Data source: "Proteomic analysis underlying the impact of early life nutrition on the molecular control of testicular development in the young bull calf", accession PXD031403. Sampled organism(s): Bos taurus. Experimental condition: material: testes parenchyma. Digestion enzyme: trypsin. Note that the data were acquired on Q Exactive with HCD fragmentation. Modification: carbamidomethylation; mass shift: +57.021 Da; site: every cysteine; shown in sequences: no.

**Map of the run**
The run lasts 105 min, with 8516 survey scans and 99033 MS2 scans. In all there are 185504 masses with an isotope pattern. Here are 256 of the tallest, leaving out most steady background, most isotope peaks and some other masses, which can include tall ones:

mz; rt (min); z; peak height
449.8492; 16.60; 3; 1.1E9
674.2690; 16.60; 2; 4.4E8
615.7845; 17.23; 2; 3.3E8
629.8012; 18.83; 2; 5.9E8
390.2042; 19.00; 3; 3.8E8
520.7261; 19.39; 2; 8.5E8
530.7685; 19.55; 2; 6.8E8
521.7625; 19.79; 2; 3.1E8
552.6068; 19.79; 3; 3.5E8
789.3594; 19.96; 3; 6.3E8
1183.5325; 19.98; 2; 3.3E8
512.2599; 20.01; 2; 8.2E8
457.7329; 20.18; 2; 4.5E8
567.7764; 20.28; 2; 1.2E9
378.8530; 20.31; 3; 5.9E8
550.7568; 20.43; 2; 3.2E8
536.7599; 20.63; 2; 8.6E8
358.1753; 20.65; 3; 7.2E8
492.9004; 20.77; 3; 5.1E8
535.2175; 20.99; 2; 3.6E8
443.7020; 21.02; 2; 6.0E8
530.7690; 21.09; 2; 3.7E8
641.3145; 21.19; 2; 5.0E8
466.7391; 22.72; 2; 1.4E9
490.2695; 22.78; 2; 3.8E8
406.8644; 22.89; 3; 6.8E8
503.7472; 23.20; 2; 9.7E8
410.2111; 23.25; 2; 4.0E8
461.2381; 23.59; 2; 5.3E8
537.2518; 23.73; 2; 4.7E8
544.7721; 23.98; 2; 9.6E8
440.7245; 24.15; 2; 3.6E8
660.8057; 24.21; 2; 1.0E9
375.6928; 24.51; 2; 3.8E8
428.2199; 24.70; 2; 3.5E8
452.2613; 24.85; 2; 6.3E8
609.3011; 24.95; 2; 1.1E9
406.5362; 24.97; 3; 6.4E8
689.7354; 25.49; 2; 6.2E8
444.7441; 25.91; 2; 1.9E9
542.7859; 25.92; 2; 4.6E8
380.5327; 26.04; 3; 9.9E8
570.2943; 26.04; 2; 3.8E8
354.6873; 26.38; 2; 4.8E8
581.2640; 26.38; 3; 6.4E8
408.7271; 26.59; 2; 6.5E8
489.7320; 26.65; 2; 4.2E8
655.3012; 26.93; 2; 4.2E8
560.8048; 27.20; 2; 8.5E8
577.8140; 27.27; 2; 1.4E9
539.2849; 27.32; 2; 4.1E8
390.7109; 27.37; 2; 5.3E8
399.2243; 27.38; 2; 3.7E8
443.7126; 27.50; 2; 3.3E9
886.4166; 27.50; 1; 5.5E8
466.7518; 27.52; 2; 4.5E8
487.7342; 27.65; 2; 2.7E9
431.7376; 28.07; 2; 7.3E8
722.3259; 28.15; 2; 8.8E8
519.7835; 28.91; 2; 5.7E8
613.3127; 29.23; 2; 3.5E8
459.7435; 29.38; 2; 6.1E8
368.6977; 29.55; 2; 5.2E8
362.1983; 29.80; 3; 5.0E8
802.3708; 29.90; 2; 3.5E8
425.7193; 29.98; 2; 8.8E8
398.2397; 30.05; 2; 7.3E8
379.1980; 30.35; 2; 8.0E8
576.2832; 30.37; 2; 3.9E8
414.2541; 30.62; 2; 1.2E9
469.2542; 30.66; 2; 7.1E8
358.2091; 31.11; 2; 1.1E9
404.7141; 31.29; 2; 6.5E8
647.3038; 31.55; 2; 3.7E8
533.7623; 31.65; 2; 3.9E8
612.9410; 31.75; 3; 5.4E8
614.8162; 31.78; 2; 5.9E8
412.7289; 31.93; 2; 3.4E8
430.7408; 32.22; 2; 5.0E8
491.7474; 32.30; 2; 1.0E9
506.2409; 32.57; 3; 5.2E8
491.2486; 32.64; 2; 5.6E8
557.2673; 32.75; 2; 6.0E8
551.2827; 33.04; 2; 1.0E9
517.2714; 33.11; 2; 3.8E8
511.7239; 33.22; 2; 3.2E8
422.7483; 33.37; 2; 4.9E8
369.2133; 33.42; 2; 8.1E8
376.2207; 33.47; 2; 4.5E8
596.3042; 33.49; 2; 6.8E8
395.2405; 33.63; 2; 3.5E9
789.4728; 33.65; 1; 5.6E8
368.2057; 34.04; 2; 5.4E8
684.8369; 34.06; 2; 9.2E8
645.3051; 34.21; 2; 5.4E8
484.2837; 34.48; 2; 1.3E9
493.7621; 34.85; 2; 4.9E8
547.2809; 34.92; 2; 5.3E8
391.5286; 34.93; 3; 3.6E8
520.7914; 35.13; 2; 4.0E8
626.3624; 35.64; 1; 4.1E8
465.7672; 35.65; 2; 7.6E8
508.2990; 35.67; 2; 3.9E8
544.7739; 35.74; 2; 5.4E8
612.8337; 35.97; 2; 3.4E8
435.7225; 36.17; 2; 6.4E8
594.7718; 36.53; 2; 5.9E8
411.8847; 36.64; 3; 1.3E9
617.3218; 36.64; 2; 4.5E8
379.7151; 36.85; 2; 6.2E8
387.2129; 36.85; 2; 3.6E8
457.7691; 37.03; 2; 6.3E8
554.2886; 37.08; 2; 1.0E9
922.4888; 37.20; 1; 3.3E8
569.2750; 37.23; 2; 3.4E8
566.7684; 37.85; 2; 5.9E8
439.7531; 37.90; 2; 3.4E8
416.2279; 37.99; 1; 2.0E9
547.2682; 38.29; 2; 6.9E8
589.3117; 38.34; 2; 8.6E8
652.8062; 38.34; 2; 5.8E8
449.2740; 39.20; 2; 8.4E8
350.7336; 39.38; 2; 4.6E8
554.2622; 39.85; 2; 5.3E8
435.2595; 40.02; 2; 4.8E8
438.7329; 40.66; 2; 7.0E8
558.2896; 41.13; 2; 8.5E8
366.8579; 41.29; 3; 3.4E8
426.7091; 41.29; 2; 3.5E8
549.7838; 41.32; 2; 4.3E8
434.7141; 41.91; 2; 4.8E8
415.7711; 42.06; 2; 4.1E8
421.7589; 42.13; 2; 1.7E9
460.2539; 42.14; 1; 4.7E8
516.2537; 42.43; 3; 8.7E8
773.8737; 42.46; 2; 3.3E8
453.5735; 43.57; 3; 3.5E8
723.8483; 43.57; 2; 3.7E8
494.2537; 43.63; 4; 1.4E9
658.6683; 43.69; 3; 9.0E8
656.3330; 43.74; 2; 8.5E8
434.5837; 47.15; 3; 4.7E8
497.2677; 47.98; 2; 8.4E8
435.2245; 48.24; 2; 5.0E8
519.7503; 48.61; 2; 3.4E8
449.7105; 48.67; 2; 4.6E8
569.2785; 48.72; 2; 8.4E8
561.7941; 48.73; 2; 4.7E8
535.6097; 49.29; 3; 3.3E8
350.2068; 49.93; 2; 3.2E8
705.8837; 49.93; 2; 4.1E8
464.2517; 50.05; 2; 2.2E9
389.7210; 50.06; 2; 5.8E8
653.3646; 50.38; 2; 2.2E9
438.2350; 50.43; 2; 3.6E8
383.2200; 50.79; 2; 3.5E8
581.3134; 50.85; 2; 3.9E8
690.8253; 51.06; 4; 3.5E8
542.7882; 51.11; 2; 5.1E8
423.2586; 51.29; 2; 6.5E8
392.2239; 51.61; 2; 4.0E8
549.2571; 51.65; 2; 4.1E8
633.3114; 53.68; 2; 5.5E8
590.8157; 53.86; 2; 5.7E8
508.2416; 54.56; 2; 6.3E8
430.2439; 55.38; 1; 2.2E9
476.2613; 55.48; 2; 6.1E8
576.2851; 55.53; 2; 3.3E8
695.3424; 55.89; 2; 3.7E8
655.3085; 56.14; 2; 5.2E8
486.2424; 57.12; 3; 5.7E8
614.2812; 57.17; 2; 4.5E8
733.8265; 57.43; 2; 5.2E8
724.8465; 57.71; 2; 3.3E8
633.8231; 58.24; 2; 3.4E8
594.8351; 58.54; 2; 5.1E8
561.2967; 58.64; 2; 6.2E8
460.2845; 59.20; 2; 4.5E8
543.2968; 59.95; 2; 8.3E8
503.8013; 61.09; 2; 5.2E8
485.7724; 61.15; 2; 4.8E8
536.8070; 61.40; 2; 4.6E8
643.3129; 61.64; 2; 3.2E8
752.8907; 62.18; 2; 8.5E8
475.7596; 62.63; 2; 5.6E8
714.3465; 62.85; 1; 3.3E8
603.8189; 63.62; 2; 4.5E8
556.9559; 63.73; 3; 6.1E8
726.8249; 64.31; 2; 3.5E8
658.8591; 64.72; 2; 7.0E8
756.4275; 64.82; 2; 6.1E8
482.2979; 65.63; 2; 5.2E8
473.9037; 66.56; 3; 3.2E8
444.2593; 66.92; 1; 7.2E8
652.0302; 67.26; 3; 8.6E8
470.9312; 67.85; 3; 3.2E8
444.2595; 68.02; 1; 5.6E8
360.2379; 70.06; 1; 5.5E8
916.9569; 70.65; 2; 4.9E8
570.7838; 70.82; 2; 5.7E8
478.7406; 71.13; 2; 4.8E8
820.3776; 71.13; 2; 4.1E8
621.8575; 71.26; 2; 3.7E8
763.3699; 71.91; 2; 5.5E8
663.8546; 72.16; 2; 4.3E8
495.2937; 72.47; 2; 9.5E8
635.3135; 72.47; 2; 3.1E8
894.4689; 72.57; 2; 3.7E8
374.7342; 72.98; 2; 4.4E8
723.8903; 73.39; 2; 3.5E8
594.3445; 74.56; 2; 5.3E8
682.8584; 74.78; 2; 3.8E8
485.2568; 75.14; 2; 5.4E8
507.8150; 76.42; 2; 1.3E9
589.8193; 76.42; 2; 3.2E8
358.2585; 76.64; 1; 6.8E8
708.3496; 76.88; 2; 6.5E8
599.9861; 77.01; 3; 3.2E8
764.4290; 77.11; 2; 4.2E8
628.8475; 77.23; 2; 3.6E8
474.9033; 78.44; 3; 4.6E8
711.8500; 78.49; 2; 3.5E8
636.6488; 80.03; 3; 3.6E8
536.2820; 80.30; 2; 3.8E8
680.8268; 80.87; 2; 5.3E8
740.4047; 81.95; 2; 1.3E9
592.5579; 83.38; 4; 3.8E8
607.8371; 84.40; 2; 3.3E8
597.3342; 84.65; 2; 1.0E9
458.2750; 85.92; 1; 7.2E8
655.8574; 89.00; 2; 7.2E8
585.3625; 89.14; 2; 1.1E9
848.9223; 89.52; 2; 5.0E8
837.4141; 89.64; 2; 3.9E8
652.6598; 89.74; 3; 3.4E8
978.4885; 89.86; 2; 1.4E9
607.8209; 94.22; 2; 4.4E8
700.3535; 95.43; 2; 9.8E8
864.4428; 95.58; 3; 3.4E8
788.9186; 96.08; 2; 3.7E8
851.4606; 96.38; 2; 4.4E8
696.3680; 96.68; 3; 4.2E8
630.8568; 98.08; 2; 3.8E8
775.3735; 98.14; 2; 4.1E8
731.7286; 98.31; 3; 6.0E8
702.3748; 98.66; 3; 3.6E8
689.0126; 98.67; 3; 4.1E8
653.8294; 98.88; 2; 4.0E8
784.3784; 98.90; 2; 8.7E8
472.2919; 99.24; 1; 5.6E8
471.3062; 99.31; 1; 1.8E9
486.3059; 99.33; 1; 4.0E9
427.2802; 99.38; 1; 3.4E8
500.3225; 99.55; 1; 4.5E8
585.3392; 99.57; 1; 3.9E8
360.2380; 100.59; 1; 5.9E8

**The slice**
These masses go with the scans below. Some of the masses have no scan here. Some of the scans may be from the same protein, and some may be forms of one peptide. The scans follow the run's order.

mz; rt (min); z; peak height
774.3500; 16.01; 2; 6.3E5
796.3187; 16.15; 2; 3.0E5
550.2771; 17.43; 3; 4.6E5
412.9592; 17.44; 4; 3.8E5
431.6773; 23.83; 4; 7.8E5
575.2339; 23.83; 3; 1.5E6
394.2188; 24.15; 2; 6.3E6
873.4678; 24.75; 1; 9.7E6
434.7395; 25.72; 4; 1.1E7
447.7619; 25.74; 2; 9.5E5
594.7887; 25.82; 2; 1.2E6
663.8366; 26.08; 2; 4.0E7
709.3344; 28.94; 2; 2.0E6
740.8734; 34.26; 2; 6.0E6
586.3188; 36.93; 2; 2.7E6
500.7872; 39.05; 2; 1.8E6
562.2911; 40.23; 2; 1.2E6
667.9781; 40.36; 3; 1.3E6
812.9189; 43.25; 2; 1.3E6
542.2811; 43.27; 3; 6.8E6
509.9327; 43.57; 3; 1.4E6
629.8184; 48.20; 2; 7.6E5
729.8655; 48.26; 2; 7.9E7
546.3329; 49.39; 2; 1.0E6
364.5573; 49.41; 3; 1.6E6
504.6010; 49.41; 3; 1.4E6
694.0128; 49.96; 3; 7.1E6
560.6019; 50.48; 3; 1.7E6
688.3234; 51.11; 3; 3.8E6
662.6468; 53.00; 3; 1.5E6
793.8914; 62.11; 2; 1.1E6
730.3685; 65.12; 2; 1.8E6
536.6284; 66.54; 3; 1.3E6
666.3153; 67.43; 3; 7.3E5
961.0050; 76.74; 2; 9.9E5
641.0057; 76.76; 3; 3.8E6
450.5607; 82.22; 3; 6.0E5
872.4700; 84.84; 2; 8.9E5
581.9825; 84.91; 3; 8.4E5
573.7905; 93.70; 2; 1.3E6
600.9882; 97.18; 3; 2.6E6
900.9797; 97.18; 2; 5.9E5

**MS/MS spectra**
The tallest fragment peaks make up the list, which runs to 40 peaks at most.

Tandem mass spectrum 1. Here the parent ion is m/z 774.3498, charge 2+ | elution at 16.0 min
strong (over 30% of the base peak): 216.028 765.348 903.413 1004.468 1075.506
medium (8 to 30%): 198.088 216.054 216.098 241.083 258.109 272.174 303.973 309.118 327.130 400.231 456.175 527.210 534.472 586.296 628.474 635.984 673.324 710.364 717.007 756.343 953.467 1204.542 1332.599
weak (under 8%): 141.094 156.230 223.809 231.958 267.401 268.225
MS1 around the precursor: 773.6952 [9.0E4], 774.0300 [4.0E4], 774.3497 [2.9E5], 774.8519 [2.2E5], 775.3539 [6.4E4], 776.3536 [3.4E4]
Putative peptide: QSQEATETSGEQPR (confidence 99%)
Source protein: Capping protein inhibiting regulator of actin dynamics (CRACD, F1MW73)
Assignments: 272.174 = y2, 400.231 = y3, 586.296 = y5, 673.324 = y6, 903.413 = y8, 1004.468 = y9, 1075.506 = y10, 1204.542 = y11, 1332.599 = y12, 216.098 = b2, 198.088 = b2-H2O, 327.130 = b3-NH3, 456.175 = b4-NH3, 527.210 = b5-NH3, 765.348 = prec-H2O++, 258.109 = int. QE

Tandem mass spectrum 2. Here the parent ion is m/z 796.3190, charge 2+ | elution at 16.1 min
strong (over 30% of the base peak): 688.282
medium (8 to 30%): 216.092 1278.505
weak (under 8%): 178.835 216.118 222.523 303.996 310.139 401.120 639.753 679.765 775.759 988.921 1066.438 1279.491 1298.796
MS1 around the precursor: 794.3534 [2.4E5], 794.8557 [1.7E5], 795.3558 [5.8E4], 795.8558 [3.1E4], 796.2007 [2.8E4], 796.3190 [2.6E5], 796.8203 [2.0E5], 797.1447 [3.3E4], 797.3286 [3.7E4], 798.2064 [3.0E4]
Putative peptide: TDPPDGQQDSECSR (confidence 60%) / another sequence or form (confidence 40%)
Source protein: Taxilin gamma (TXLNG, A0AAA9TAG9), if the peptide is right
Assignments: 1066.438 = y9, 1278.505 = y11, 639.753 = y11++, 688.282 = y12++, 679.765 = y12-NH3++, 310.139 = int. DPP

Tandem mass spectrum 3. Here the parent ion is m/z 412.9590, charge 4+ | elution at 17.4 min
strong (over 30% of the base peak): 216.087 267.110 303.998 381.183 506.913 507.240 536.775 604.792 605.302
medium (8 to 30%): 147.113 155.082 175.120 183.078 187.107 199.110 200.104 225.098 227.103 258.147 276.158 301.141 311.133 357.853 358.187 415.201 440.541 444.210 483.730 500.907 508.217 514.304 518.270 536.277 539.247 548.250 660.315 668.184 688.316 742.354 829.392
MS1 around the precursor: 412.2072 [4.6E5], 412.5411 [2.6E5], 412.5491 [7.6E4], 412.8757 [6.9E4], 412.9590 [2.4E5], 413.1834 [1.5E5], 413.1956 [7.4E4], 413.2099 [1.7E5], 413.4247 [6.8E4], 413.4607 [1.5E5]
Putative peptide: LQAQLEHSHSSQQR (confidence 99%)
Source protein: Golgin A3 (GOLGA3, A0AAA9SFD3)
Assignments: 175.120 = y1, 518.270 = y4, 605.302 = y5, 742.354 = y6, 829.392 = y7, 415.201 = y7++, 483.730 = y8++, 548.250 = y9++, 604.792 = y10++, 539.247 = y9-H2O++, 660.315 = y11-NH3++

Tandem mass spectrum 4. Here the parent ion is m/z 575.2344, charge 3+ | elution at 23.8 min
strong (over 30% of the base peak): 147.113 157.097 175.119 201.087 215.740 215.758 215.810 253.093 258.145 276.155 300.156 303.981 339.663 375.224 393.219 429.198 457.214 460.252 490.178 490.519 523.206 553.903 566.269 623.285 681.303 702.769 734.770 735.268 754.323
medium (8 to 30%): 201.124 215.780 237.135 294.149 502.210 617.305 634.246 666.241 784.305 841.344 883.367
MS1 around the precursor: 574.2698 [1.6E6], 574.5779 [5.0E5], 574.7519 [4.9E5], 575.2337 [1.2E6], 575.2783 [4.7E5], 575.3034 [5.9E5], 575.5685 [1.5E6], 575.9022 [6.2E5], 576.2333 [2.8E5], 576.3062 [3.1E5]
Putative peptide: GVVHDDMECSHYM(ox)K (confidence 99%)
Source protein: Methionine aminopeptidase 2 (METAP2, Q3ZC89)
Assignments: 147.113 = y1, 294.149 = y2, 457.214 = y3, 681.303 = y5, 841.344 = y6, 666.241 = y10++, 734.770 = y11++, 784.305 = y12++, 523.206 = y12+++, 157.097 = b2, 623.285 = b6, 754.323 = b7, 883.367 = b8, 634.246 = b11++, 617.305 = y5-CH4SO, 702.769 = y11-CH4SO++, 553.903 = prec-CH4SO+++, 735.268 = y11++ 13C

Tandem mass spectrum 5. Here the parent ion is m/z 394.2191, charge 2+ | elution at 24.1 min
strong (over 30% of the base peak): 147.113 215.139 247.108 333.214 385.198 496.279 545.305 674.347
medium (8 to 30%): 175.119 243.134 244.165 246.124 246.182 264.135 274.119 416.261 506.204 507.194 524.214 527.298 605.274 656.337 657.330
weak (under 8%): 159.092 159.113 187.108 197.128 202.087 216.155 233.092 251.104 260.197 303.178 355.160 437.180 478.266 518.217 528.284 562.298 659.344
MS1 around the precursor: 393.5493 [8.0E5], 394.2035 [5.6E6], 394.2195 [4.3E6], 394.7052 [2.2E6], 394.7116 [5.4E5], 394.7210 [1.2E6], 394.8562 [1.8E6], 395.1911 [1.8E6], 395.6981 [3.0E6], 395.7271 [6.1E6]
Putative peptide: LEEGALR (confidence 95%)
Source protein: DDB1- and CUL4-associated factor 1 (DCAF1, A0A3Q1LW88)
Assignments: 175.119 = y1, 416.261 = y4, 545.305 = y5, 674.347 = y6, 243.134 = b2, 527.298 = y5-H2O, 528.284 = y5-NH3, 656.337 = y6-H2O, 215.139 = a2

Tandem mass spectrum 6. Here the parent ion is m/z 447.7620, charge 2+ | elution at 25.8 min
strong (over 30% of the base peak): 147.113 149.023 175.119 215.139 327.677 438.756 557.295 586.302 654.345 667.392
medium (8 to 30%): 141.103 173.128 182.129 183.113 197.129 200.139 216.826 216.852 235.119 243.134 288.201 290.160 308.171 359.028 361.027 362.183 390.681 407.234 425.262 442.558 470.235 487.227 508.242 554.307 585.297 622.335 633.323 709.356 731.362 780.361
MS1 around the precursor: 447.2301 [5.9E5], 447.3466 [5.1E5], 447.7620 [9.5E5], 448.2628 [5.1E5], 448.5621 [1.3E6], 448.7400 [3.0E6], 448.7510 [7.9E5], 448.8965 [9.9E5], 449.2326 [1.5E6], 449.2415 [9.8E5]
Putative peptide: QVLEHIR (confidence 99%)
Source protein: Ribosomal protein S6 kinase (RPS6KA5, A0AAA9T7Z7)
Assignments: 175.119 = y1, 288.201 = y2, 425.262 = y3, 554.307 = y4, 667.392 = y5, 200.139 = a2, 438.756 = prec-H2O++

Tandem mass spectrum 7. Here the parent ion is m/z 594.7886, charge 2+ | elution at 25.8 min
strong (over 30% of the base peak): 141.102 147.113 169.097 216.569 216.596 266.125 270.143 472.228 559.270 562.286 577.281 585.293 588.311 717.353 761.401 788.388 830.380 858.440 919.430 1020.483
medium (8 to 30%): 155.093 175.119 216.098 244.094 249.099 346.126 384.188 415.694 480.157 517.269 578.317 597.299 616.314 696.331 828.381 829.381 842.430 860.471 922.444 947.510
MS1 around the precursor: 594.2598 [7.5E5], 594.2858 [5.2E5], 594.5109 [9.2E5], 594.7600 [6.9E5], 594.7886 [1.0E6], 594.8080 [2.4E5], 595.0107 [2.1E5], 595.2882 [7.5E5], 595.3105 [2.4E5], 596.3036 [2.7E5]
Putative peptide: APTMAEASAPSR (confidence 99%)
Source protein: MAGE domain-containing protein (LOC789863, A0A3Q1MHK1)
Assignments: 175.119 = y1, 517.269 = y5, 588.311 = y6, 717.353 = y7, 788.388 = y8, 919.430 = y9, 1020.483 = y10, 559.270 = y11++, 169.097 = b2, 270.143 = b3, 472.228 = b5, 830.380 = b9, 141.102 = a2

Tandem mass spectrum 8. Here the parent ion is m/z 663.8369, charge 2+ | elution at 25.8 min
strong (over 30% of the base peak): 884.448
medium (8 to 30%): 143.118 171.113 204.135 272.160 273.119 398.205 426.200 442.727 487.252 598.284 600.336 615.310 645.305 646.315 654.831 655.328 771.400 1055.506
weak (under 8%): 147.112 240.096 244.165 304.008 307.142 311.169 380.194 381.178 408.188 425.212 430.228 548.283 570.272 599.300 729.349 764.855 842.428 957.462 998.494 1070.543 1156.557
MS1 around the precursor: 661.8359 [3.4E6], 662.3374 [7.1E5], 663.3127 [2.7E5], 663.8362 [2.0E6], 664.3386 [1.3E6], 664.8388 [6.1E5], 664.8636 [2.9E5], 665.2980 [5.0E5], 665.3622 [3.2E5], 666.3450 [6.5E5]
Putative peptide: QQLDLTEHQSK (confidence 99%)
Source protein: Golgin A3 (GOLGA3, A0AAA9SFD3)
Assignments: 147.112 = y1, 729.349 = y6, 842.428 = y7, 957.462 = y8, 1070.543 = y9, 240.096 = b2-NH3, 654.831 = prec-H2O++, 655.328 = prec-NH3++

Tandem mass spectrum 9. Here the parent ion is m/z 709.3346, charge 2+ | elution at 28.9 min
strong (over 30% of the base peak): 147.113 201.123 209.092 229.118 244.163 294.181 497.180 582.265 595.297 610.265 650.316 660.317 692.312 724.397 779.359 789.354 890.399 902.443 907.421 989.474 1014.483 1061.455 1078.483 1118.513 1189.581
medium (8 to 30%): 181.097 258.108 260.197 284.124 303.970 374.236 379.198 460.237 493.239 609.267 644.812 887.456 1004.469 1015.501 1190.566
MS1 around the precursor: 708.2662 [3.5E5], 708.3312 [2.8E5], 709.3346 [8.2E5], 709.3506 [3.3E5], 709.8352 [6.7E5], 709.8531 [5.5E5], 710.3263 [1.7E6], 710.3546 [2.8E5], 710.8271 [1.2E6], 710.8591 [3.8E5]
Putative peptide: EPIGNQEM(ox)ENLK (confidence 99%)
Source protein: Golgin A3 (GOLGA3, A0AAA9SFD3)
Assignments: 147.113 = y1, 260.197 = y2, 374.236 = y3, 650.316 = y5, 779.359 = y6, 907.421 = y7, 1078.483 = y9, 644.812 = y11++, 890.399 = y7-NH3, 1014.483 = y9-CH4SO, 1061.455 = y9-NH3, 209.092 = b2-H2O, 379.198 = b4-H2O, 493.239 = b5-H2O
Probably co-isolated: ATEESLEAESEPK [z=2] - 244.163 = y2, 460.237 = y4, 660.317 = y6, 902.443 = y8, 989.474 = y9, 1118.513 = y10

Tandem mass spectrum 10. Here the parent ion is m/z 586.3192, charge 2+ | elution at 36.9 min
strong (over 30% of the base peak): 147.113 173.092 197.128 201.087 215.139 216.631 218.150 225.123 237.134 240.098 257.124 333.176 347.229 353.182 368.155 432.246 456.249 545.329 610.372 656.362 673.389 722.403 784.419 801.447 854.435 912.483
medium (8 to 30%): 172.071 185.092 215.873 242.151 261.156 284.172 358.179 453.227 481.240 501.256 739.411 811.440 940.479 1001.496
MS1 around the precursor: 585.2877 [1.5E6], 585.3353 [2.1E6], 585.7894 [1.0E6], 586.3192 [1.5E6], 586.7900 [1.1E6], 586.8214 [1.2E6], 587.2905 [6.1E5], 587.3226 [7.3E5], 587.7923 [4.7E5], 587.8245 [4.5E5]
Putative peptide: ELQQQLVDAK (confidence 99%)
Source protein: Taxilin gamma (TXLNG, A0AAA9TAG9)
Assignments: 147.113 = y1, 218.150 = y2, 333.176 = y3, 432.246 = y4, 545.329 = y5, 673.389 = y6, 801.447 = y7, 656.362 = y6-NH3, 784.419 = y7-NH3, 912.483 = y8-NH3, 456.249 = y8-H2O++, 225.123 = b2-H2O, 353.182 = b3-H2O, 481.240 = b4-H2O, 215.139 = a2, 242.151 = int. LQ, 257.124 = int. QQ

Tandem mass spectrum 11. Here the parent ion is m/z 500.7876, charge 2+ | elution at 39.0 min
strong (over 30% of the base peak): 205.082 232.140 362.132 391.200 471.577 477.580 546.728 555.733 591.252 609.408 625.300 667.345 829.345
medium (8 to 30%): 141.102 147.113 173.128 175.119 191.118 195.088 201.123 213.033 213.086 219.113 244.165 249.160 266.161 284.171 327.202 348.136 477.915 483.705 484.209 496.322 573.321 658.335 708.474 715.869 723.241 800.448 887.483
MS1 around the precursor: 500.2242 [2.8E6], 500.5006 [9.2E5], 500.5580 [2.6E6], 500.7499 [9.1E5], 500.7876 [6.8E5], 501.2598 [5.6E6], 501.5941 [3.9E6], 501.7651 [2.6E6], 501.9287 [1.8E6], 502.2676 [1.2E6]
Putative peptide: LSNLVETPK (confidence 99%)
Source protein: Histone lysine demethylase PHF8 (PHF8, A0A3Q1LKH0)
Assignments: 147.113 = y1, 244.165 = y2, 573.321 = y5, 800.448 = y7, 887.483 = y8, 201.123 = b2, 327.202 = y3-H2O, 173.128 = a2

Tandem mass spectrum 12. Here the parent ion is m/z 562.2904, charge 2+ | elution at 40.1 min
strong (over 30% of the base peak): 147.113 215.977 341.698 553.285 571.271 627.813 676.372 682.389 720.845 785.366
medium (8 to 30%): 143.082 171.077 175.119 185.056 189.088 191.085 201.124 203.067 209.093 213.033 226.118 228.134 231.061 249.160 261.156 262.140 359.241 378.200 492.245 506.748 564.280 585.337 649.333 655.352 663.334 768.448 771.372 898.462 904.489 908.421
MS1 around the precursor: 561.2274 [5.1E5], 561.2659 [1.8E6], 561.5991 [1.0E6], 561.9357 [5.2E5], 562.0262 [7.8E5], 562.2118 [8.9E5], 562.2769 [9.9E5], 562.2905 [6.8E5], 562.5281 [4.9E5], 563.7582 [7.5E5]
Putative peptide: QPDTPPELRA (confidence 90%)
Source protein: Maleylacetoacetate isomerase (GSTZ1, A0AAA9TXU3)
Assignments: 359.241 = y3, 585.337 = y5, 682.389 = y6, 341.698 = y6++, 898.462 = y8, 226.118 = b2, 209.093 = b2-NH3, 553.285 = prec-H2O++

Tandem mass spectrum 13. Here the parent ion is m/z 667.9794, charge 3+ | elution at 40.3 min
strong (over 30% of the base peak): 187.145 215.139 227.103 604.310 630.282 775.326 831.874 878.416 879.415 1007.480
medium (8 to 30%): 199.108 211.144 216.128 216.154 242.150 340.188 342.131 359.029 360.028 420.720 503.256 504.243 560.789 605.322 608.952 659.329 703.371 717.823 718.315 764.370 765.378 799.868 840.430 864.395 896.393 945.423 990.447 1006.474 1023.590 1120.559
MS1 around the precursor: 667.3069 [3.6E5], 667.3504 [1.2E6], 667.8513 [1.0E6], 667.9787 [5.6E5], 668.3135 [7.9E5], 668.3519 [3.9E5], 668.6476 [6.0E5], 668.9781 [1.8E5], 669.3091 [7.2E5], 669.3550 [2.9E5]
Putative peptide: IPEIDSSDM(ox)SAHVTSPSGR (confidence 90%)
Source protein: Filamin B (FLNB, E1BKX7)
Assignments: 503.256 = y5, 604.310 = y6, 703.371 = y7, 840.430 = y8, 420.720 = y8++, 717.823 = y14++, 775.326 = y15++, 831.874 = y16++, 896.393 = y17++, 630.282 = y18+++, 211.144 = b2, 340.188 = b3, 799.868 = y16-CH4SO++, 864.395 = y17-CH4SO++

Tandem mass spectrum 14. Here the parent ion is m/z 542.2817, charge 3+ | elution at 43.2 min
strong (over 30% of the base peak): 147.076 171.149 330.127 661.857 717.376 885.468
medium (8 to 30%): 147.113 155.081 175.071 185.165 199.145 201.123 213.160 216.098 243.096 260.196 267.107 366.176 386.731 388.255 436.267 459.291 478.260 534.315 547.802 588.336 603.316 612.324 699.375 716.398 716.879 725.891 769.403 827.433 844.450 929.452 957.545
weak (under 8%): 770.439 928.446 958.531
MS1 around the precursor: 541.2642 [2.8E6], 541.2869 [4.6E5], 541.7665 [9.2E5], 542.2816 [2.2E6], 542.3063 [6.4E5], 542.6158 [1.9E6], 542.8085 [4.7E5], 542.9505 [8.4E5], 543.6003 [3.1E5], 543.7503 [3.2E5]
Putative peptide: SSQVEHLQQEAGALK (confidence 99%)
Source protein: Golgin A3 (GOLGA3, A0AAA9SFD3)
Assignments: 147.113 = y1, 260.196 = y2, 388.255 = y4, 459.291 = y5, 588.336 = y6, 716.398 = y7, 844.450 = y8, 957.545 = y9, 547.802 = y10++, 612.324 = y11++, 661.857 = y12++, 725.891 = y13++, 769.403 = y14++, 175.071 = b2, 699.375 = y7-NH3, 827.433 = y8-NH3, 603.316 = y11-H2O++, 716.879 = y13-H2O++, 717.376 = y13-NH3++, 147.076 = a2, 216.098 = int. SQ, 267.107 = int. EH, 366.176 = int. VEH

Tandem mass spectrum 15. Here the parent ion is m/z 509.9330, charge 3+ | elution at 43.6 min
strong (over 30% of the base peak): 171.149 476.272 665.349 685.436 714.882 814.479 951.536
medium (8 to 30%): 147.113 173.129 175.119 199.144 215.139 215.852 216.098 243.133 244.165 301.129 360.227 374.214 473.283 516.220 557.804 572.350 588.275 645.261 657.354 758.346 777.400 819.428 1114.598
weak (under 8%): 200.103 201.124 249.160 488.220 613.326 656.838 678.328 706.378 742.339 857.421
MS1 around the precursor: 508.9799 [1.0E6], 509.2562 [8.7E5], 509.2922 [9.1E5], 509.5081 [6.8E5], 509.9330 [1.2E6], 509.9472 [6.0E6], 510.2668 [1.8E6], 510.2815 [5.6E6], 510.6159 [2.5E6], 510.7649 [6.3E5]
Putative peptide: VM(ox)VHSLEEQVAAAK (confidence 60%) / another sequence or form (confidence 40%)
Source protein: Golgin A3 (GOLGA3, A0AAA9SFD3), if the peptide is right
Assignments: 147.113 = y1, 360.227 = y4, 201.124 = y2-NH3, 665.349 = b6-H2O
Probably co-isolated: VVSQYHELVVQAR [z=3] - 175.119 = y1, 199.144 = b2, 374.214 = y3, 473.283 = y4, 572.350 = y5, 685.436 = y6, 814.479 = y7, 951.536 = y8, 1114.598 = y9

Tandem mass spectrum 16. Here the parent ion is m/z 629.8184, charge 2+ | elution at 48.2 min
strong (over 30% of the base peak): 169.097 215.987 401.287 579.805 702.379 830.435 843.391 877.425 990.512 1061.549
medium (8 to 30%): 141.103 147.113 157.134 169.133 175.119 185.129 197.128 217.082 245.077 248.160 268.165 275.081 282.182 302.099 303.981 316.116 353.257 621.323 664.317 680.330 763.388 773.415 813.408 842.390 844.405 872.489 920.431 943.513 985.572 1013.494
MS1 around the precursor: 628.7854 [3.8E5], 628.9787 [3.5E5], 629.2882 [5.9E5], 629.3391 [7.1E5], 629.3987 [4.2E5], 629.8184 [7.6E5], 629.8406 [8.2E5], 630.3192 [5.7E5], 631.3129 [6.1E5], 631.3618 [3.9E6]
Putative peptide: EDAIQALQNEK (confidence 99%)
Source protein: Golgin A3 (GOLGA3, A0AAA9SFD3)
Assignments: 147.113 = y1, 702.379 = y6, 830.435 = y7, 943.513 = y8, 245.077 = b2, 316.116 = b3, 813.408 = y7-NH3, 217.082 = a2

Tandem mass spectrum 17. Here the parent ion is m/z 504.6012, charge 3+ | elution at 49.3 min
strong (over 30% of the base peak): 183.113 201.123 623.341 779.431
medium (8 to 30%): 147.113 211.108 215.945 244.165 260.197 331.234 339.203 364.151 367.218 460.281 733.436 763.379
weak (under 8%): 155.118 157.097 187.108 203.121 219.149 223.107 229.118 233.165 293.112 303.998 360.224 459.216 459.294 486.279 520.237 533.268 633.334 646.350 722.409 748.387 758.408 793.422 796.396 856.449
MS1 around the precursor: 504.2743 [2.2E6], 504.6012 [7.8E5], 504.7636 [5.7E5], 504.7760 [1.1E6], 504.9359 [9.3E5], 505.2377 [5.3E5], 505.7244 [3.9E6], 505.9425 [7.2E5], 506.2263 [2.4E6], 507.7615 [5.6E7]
Putative peptide: VMVHSLEEQVAAAK (confidence 90%)
Source protein: Golgin A3 (GOLGA3, A0AAA9SFD3)
Assignments: 147.113 = y1, 360.224 = y4, 459.294 = y5, 796.396 = b7, 201.123 = y2-NH3, 203.121 = a2
Probably co-isolated: EVGVYEALK [z=2] - 229.118 = b2, 260.197 = y2, 331.234 = y3, 623.341 = y5, 722.409 = y6, 779.431 = y7

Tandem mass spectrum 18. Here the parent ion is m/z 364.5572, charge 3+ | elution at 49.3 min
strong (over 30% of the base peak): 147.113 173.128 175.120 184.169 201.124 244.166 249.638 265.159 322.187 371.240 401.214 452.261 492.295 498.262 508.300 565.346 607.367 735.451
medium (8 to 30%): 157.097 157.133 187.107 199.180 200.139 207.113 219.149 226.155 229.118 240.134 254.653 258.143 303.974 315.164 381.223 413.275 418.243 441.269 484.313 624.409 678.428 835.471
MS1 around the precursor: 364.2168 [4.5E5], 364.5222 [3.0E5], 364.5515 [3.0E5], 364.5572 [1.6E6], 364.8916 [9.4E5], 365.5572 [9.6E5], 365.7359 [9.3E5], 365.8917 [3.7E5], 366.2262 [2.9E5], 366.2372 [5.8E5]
Putative peptide: VGSLGLLAHPK (confidence 99%)
Source protein: Golgin A3 (GOLGA3, A0AAA9SFD3)
Assignments: 147.113 = y1, 244.166 = y2, 381.223 = y3, 452.261 = y4, 565.346 = y5, 678.428 = y6, 735.451 = y7, 157.097 = b2, 226.155 = y2-H2O, 240.134 = int. GSL-H2O, 258.143 = int. GSL, 315.164 = int. GSLG, 322.187 = int. LAH

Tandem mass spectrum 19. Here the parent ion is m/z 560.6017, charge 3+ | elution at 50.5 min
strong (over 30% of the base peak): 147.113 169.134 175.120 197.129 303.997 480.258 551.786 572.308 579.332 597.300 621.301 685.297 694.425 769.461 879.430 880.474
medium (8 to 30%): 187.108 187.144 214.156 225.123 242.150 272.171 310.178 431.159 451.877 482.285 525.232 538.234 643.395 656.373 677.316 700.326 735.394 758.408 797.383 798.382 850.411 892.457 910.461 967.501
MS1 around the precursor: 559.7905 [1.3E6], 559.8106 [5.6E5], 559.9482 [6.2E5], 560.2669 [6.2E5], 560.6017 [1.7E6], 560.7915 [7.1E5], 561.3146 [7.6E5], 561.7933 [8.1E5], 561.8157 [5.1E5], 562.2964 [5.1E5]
Putative peptide: EPVCPEEEVQHLGR picked at isotope +1 (confidence 85%) / another sequence or form (confidence 15%)
Source protein: Capping protein inhibiting regulator of actin dynamics (CRACD, F1MW73)
Assignments: 175.120 = y1, 482.285 = y4, 967.501 = y8, 597.300 = y10++, 677.316 = y11++, 451.877 = y11+++

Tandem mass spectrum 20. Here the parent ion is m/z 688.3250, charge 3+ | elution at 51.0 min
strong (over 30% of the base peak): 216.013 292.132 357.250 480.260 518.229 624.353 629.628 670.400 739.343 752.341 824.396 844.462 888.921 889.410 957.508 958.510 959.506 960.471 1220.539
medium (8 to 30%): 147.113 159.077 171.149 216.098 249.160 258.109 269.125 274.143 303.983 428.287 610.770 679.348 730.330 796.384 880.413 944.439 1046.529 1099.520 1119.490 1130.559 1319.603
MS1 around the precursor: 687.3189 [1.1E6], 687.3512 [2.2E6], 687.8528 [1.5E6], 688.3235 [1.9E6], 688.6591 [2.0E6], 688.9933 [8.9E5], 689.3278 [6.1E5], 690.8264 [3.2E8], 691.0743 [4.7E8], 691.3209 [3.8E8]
Putative peptide: ASQEGLGTVTTEHPHPECL (confidence 99%)
Source protein: Golgin A3 (GOLGA3, A0AAA9SFD3)
Assignments: 292.132 = y2, 518.229 = y4, 752.341 = y6, 889.410 = y7, 1119.490 = y9, 1220.539 = y10, 610.770 = y10++, 1319.603 = y11, 739.343 = y13++, 824.396 = y15++, 888.921 = y16++, 159.077 = b2, 730.330 = y13-H2O++, 944.439 = y17-NH3++, 269.125 = b3-H2O, 216.098 = int. SQ, 258.109 = int. QE

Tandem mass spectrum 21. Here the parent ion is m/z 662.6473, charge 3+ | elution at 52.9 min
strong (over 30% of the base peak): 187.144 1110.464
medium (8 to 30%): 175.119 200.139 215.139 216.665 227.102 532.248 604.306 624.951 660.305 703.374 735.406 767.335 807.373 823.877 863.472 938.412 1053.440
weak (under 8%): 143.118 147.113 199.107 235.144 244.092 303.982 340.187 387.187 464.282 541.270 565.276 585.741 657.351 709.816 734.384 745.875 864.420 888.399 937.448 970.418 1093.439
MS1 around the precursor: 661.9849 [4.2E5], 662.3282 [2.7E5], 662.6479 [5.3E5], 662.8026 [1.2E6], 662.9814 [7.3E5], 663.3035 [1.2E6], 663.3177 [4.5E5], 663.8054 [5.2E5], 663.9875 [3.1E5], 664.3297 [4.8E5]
Relative to scan 13, the neutral mass is about 16.00 Da lighter. Recurring here: scan 13's b3, y6 and y7. Shifted by that mass, divided by the ion's charge: scan 13's y14++ to 709.816, y15++ to 767.335, y16++ to 823.877, y17++ to 888.399, y18+++ to 624.951.
Putative peptide: IPEIDSSDMSAHVTSPSGR (confidence 90%)
Source protein: Filamin B (FLNB, E1BKX7)
Assignments: 175.119 = y1, 604.306 = y6, 703.374 = y7, 565.276 = y11++, 709.816 = y14++, 767.335 = y15++, 823.877 = y16++, 888.399 = y17++, 624.951 = y18+++, 340.187 = b3, 970.418 = b9-H2O
Probably co-isolated: TIGDMFQNQDR [z=2] - 215.139 = b2, 387.187 = b4, 532.248 = y4, 660.305 = y5, 807.373 = y6, 938.412 = y7, 1053.440 = y8, 1110.464 = y9

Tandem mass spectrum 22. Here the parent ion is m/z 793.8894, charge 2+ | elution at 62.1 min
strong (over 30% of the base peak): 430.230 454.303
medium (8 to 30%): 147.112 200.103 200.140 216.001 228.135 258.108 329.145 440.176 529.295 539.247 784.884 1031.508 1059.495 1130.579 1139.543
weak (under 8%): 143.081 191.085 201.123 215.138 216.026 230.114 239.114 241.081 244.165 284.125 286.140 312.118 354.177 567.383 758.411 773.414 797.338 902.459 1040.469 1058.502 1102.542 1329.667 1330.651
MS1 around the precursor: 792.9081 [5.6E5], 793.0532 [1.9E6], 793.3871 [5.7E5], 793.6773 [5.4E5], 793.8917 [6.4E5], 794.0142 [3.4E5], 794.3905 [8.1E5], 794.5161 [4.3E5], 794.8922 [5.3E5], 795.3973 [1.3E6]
Putative peptide: QEAQVEEMLVPGEK (confidence 99%)
Source protein: Capping protein inhibiting regulator of actin dynamics (CRACD, F1MW73)
Assignments: 147.112 = y1, 430.230 = y4, 529.295 = y5, 773.414 = y7, 902.459 = y8, 1031.508 = y9, 1130.579 = y10, 1329.667 = y12, 258.108 = b2, 329.145 = b3, 241.081 = b2-NH3, 312.118 = b3-NH3, 440.176 = b4-NH3, 539.247 = b5-NH3, 797.338 = b7-NH3, 1040.469 = b9-H2O, 1139.543 = b10-H2O, 230.114 = a2, 784.884 = prec-H2O++, 200.103 = int. AQ, 200.140 = int. QV-CO, 228.135 = int. QV, 284.125 = int. PGE

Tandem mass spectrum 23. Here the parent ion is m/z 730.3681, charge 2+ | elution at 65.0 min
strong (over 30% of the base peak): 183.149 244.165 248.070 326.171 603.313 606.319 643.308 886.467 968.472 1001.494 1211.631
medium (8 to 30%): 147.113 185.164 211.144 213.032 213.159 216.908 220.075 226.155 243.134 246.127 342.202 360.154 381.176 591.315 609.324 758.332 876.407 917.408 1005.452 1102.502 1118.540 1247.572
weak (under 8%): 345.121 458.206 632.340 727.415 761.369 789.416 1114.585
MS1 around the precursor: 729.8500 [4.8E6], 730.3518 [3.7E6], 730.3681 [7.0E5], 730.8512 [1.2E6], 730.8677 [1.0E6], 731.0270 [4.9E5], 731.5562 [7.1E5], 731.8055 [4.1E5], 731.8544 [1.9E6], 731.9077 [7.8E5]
Putative peptide: VLELEDELQESR (confidence 90%)
Source protein: Golgin A3 (GOLGA3, A0AAA9SFD3)
Assignments: 632.340 = y5, 761.369 = y6, 876.407 = y7, 1005.452 = y8, 1118.540 = y9, 1247.572 = y10, 213.159 = b2, 342.202 = b3, 185.164 = a2

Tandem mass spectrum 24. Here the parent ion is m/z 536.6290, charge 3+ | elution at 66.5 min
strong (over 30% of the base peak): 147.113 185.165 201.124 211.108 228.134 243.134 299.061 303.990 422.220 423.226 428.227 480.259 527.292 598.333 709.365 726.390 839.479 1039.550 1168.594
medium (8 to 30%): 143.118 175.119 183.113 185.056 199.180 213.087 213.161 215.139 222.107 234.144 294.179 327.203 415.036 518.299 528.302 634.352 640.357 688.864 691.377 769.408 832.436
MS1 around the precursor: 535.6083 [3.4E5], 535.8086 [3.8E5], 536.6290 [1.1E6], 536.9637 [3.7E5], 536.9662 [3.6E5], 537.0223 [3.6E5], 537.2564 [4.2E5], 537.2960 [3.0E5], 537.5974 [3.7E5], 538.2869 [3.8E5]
Putative peptide: VQVLEAELQAVGHSK (confidence 99%)
Source protein: Golgin A3 (GOLGA3, A0AAA9SFD3)
Assignments: 147.113 = y1, 234.144 = y2, 428.227 = y4, 527.292 = y5, 598.333 = y6, 726.390 = y7, 839.479 = y8, 1039.550 = y10, 1168.594 = y11, 228.134 = b2, 327.203 = b3, 769.408 = b7, 709.365 = y7-NH3, 211.108 = b2-NH3, 185.165 = int. VL-CO, 213.161 = int. VL, 215.139 = int. LE-CO, 243.134 = int. LE

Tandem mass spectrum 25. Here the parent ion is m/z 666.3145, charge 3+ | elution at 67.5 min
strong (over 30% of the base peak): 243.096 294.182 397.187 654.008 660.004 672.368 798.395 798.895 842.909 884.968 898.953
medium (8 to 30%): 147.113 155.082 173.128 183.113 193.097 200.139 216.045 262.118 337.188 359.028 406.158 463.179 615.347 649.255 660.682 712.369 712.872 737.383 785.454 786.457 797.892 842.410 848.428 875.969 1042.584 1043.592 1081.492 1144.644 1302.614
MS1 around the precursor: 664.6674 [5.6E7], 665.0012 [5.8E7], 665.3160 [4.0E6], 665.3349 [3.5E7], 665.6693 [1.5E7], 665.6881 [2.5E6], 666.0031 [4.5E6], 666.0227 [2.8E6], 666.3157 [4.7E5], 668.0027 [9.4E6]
Putative peptide: ERDEMETQLQSLQFDK (confidence 60%) / another sequence or form (confidence 40%)
Source protein: Golgin A3 (GOLGA3, A0AAA9SFD3), if the peptide is right
Assignments: 147.113 = y1, 737.383 = y6, 798.895 = y13++, 848.428 = y7-NH3

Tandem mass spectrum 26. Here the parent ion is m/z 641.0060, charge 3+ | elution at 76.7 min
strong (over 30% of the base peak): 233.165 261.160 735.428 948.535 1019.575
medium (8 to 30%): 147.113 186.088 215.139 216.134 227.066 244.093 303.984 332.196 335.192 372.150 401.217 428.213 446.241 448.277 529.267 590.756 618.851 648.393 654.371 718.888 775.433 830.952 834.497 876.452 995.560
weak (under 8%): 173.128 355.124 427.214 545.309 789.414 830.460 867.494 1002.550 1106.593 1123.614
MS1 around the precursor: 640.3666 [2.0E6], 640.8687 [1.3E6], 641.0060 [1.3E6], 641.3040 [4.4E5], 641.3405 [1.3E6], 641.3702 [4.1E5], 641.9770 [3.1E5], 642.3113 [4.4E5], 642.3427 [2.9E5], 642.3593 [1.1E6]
Putative peptide: DQQLEALQQEHLDLLK (confidence 99%)
Source protein: Golgin A3 (GOLGA3, A0AAA9SFD3)
Assignments: 147.113 = y1, 867.494 = y7, 995.560 = y8, 1123.614 = y9, 618.851 = y10++, 654.371 = y11++, 718.888 = y12++, 775.433 = y13++, 244.093 = b2, 372.150 = b3, 1106.593 = y9-NH3, 830.460 = y14-H2O++, 830.952 = y14-NH3++, 227.066 = b2-NH3, 355.124 = b3-NH3
Probably co-isolated: FLANVSTVLTSK [z=2] - 261.160 = b2, 332.196 = b3, 335.192 = y3, 446.241 = b4, 448.277 = y4, 545.309 = b5, 648.393 = y6, 735.428 = y7, 834.497 = y8, 948.535 = y9, 1019.575 = y10

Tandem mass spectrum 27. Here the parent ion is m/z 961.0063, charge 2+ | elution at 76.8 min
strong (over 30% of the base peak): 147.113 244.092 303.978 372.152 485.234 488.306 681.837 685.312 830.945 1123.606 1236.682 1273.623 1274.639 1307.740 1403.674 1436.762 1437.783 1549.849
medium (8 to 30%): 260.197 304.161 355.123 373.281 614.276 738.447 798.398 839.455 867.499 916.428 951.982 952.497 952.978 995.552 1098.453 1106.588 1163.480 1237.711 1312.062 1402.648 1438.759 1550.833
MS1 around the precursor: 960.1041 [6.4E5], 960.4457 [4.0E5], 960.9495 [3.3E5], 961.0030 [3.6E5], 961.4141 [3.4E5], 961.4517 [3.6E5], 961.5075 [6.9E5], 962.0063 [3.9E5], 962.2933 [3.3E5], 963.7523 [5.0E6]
Same neutral mass as scan 26, in a different charge state and at about the same time. Recurring here: that scan's b2, b3, y1, y7, y8 and y9.
Putative peptide: DQQLEALQQEHLDLLK (confidence 99%)
Source protein: Golgin A3 (GOLGA3, A0AAA9SFD3)
Assignments: 147.113 = y1, 260.197 = y2, 373.281 = y3, 488.306 = y4, 738.447 = y6, 867.499 = y7, 995.552 = y8, 1123.606 = y9, 1236.682 = y10, 1307.740 = y11, 1436.762 = y12, 1549.849 = y13, 839.455 = y14++, 244.092 = b2, 372.152 = b3, 485.234 = b4, 614.276 = b5, 685.312 = b6, 798.398 = b7, 1106.588 = y9-NH3, 830.945 = y14-NH3++, 355.123 = b3-NH3, 951.982 = prec-H2O++, 952.497 = prec-NH3++

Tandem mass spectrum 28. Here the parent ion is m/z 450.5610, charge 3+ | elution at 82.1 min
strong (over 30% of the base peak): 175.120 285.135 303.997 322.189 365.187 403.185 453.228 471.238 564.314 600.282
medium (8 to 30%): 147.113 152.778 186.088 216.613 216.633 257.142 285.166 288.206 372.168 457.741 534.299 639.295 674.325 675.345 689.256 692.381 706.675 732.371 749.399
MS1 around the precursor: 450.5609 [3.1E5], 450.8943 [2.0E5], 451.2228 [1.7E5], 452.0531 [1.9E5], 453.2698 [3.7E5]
Putative peptide: no peptide assigned

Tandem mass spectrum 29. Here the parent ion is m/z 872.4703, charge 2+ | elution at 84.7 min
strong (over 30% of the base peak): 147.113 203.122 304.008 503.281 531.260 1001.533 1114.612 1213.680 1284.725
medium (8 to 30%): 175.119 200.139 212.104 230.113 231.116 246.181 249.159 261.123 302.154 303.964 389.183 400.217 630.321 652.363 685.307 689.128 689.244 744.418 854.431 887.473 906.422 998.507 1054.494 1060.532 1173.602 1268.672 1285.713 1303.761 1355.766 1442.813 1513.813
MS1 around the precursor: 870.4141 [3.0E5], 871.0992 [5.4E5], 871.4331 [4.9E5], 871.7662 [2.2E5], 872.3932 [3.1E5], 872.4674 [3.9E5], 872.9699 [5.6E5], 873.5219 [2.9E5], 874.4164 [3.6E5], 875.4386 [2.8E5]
Putative peptide: MVASAAVLEQQLEQVK (confidence 99%)
Source protein: Golgin A3 (GOLGA3, A0AAA9SFD3)
Assignments: 147.113 = y1, 246.181 = y2, 503.281 = y4, 744.418 = y6, 1001.533 = y8, 1114.612 = y9, 1213.680 = y10, 1284.725 = y11, 1355.766 = y12, 1442.813 = y13, 1513.813 = y14, 231.116 = b2, 302.154 = b3, 389.183 = b4, 531.260 = b6, 630.321 = b7, 854.431 = b9-H2O, 203.122 = a2, 212.104 = int. ASA-H2O, 230.113 = int. ASA

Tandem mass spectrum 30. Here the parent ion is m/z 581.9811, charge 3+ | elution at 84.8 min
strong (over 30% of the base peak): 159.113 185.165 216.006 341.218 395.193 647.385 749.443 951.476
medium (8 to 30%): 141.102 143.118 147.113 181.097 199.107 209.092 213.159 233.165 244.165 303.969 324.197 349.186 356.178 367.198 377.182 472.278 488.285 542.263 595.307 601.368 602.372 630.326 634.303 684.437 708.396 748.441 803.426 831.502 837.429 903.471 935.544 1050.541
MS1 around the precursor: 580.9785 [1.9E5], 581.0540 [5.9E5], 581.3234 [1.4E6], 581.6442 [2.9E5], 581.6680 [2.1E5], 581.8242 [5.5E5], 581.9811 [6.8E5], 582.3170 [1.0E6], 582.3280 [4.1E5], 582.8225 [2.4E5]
Putative peptide: MVASAAVLEQQLEQVK (confidence 60%) / another sequence or form (confidence 40%)
Source protein: Golgin A3 (GOLGA3, A0AAA9SFD3), if the peptide is right
Assignments: 147.113 = y1, 630.326 = b7

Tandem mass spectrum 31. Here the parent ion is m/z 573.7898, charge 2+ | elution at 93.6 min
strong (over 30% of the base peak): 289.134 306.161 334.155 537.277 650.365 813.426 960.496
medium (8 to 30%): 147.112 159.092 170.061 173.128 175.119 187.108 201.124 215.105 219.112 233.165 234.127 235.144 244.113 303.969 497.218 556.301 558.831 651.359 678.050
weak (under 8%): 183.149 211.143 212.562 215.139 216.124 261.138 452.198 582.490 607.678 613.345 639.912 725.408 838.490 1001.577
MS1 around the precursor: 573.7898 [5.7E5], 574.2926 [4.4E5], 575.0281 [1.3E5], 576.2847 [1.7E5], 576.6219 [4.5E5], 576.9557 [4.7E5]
Putative peptide: WFYIGSAFR (confidence 99%)
Source protein: Alpha-1-acid glycoprotein (ORM1, Q3SZR3)
Assignments: 175.119 = y1, 537.277 = y5, 650.365 = y6, 813.426 = y7, 960.496 = y8, 334.155 = b2, 497.218 = b3, 306.161 = a2, 219.112 = int. AF, 159.092 = immonium W

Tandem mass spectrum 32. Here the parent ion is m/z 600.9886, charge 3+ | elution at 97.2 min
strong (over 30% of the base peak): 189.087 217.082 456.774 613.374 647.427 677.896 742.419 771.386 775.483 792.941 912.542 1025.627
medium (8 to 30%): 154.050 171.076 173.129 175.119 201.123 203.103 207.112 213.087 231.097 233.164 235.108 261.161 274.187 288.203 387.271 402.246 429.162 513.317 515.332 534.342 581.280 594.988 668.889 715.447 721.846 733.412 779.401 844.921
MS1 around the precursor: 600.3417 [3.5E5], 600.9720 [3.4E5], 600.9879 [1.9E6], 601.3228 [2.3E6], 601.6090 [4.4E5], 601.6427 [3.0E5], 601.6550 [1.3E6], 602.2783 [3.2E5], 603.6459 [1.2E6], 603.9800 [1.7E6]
Putative peptide: SETEESILHQLFIVR (confidence 99%)
Source protein: DCC-interacting protein 13-alpha (APPL1, A5PKI0)
Assignments: 175.119 = y1, 274.187 = y2, 387.271 = y3, 534.342 = y4, 647.427 = y5, 775.483 = y6, 912.542 = y7, 456.774 = y7++, 1025.627 = y8, 513.317 = y8++, 613.374 = y10++, 677.896 = y11++, 742.419 = y12++, 792.941 = y13++, 217.082 = b2, 668.889 = y11-H2O++, 733.412 = y12-H2O++, 429.162 = b4-H2O, 189.087 = a2, 594.988 = prec-H2O+++, 173.129 = int. SI-CO, 201.123 = int. SI, 203.103 = int. ET-CO, 213.087 = int. ET-H2O, 231.097 = int. ET, 233.164 = int. LF-CO, 261.161 = int. LF

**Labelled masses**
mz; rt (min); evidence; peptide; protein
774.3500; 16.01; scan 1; QSQEATETSGEQPR; CRACD
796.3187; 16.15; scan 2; TDPPDGQQDSECSR (uncertain); TXLNG, if the peptide is right
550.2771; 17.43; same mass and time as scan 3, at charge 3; LQAQLEHSHSSQQR; GOLGA3
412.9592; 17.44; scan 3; LQAQLEHSHSSQQR; GOLGA3
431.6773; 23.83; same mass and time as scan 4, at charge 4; GVVHDDMECSHYM(ox)K; METAP2
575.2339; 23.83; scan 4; GVVHDDMECSHYM(ox)K; METAP2
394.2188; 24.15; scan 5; LEEGALR; DCAF1
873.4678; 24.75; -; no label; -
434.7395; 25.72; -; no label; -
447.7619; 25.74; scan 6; QVLEHIR; RPS6KA5
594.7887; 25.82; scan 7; APTMAEASAPSR; MAGE domain-containing protein (A0A3Q1MHK1)
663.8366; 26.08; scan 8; QQLDLTEHQSK; GOLGA3
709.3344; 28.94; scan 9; EPIGNQEM(ox)ENLK; GOLGA3
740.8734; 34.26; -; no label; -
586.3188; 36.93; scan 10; ELQQQLVDAK; TXLNG
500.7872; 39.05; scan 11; LSNLVETPK; PHF8
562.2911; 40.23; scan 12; QPDTPPELRA; GSTZ1
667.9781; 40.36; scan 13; IPEIDSSDM(ox)SAHVTSPSGR; FLNB
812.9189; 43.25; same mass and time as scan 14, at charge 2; SSQVEHLQQEAGALK; GOLGA3
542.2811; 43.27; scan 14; SSQVEHLQQEAGALK; GOLGA3
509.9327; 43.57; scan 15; VM(ox)VHSLEEQVAAAK (uncertain); GOLGA3, if the peptide is right
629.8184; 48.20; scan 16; EDAIQALQNEK; GOLGA3
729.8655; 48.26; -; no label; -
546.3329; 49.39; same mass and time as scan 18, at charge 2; VGSLGLLAHPK; GOLGA3
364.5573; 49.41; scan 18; VGSLGLLAHPK; GOLGA3
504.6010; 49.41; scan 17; VMVHSLEEQVAAAK; GOLGA3
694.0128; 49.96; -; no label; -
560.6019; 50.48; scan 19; EPVCPEEEVQHLGR picked at isotope +1; CRACD
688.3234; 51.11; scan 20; ASQEGLGTVTTEHPHPECL; GOLGA3
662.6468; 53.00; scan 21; IPEIDSSDMSAHVTSPSGR; FLNB
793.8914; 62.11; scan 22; QEAQVEEMLVPGEK; CRACD
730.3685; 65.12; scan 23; VLELEDELQESR; GOLGA3
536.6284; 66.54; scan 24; VQVLEAELQAVGHSK; GOLGA3
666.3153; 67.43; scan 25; ERDEMETQLQSLQFDK (uncertain); GOLGA3, if the peptide is right
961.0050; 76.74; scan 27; DQQLEALQQEHLDLLK; GOLGA3
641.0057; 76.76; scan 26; DQQLEALQQEHLDLLK; GOLGA3
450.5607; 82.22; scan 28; no label; -
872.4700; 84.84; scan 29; MVASAAVLEQQLEQVK; GOLGA3
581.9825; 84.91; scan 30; MVASAAVLEQQLEQVK (uncertain); GOLGA3, if the peptide is right
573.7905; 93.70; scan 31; WFYIGSAFR; ORM1
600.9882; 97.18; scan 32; SETEESILHQLFIVR; APPL1
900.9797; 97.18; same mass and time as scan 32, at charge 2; SETEESILHQLFIVR; APPL1

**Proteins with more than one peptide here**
- Scans 1, 19 and 22: 3 peptides of Capping protein inhibiting regulator of actin dynamics (CRACD, F1MW73). These scans cover residues 321-334, 537-550 and 578-591 of its 1308 residues.
- Scans 3, 8, 9, 14, 16, 17, 18, 20, 23, 24, 26, 27 and 29: 12 peptides of Golgin A3 (GOLGA3, A0AAA9SFD3). These scans cover residues 212-222, 438-451, 676-691, 698-713, 754-764, 810-824, 1033-1047, 1072-1083, 1175-1188, 1268-1279, 1294-1304 and 1478-1496 of its 1496 residues. Scans 15, 25 and 30 may belong here too.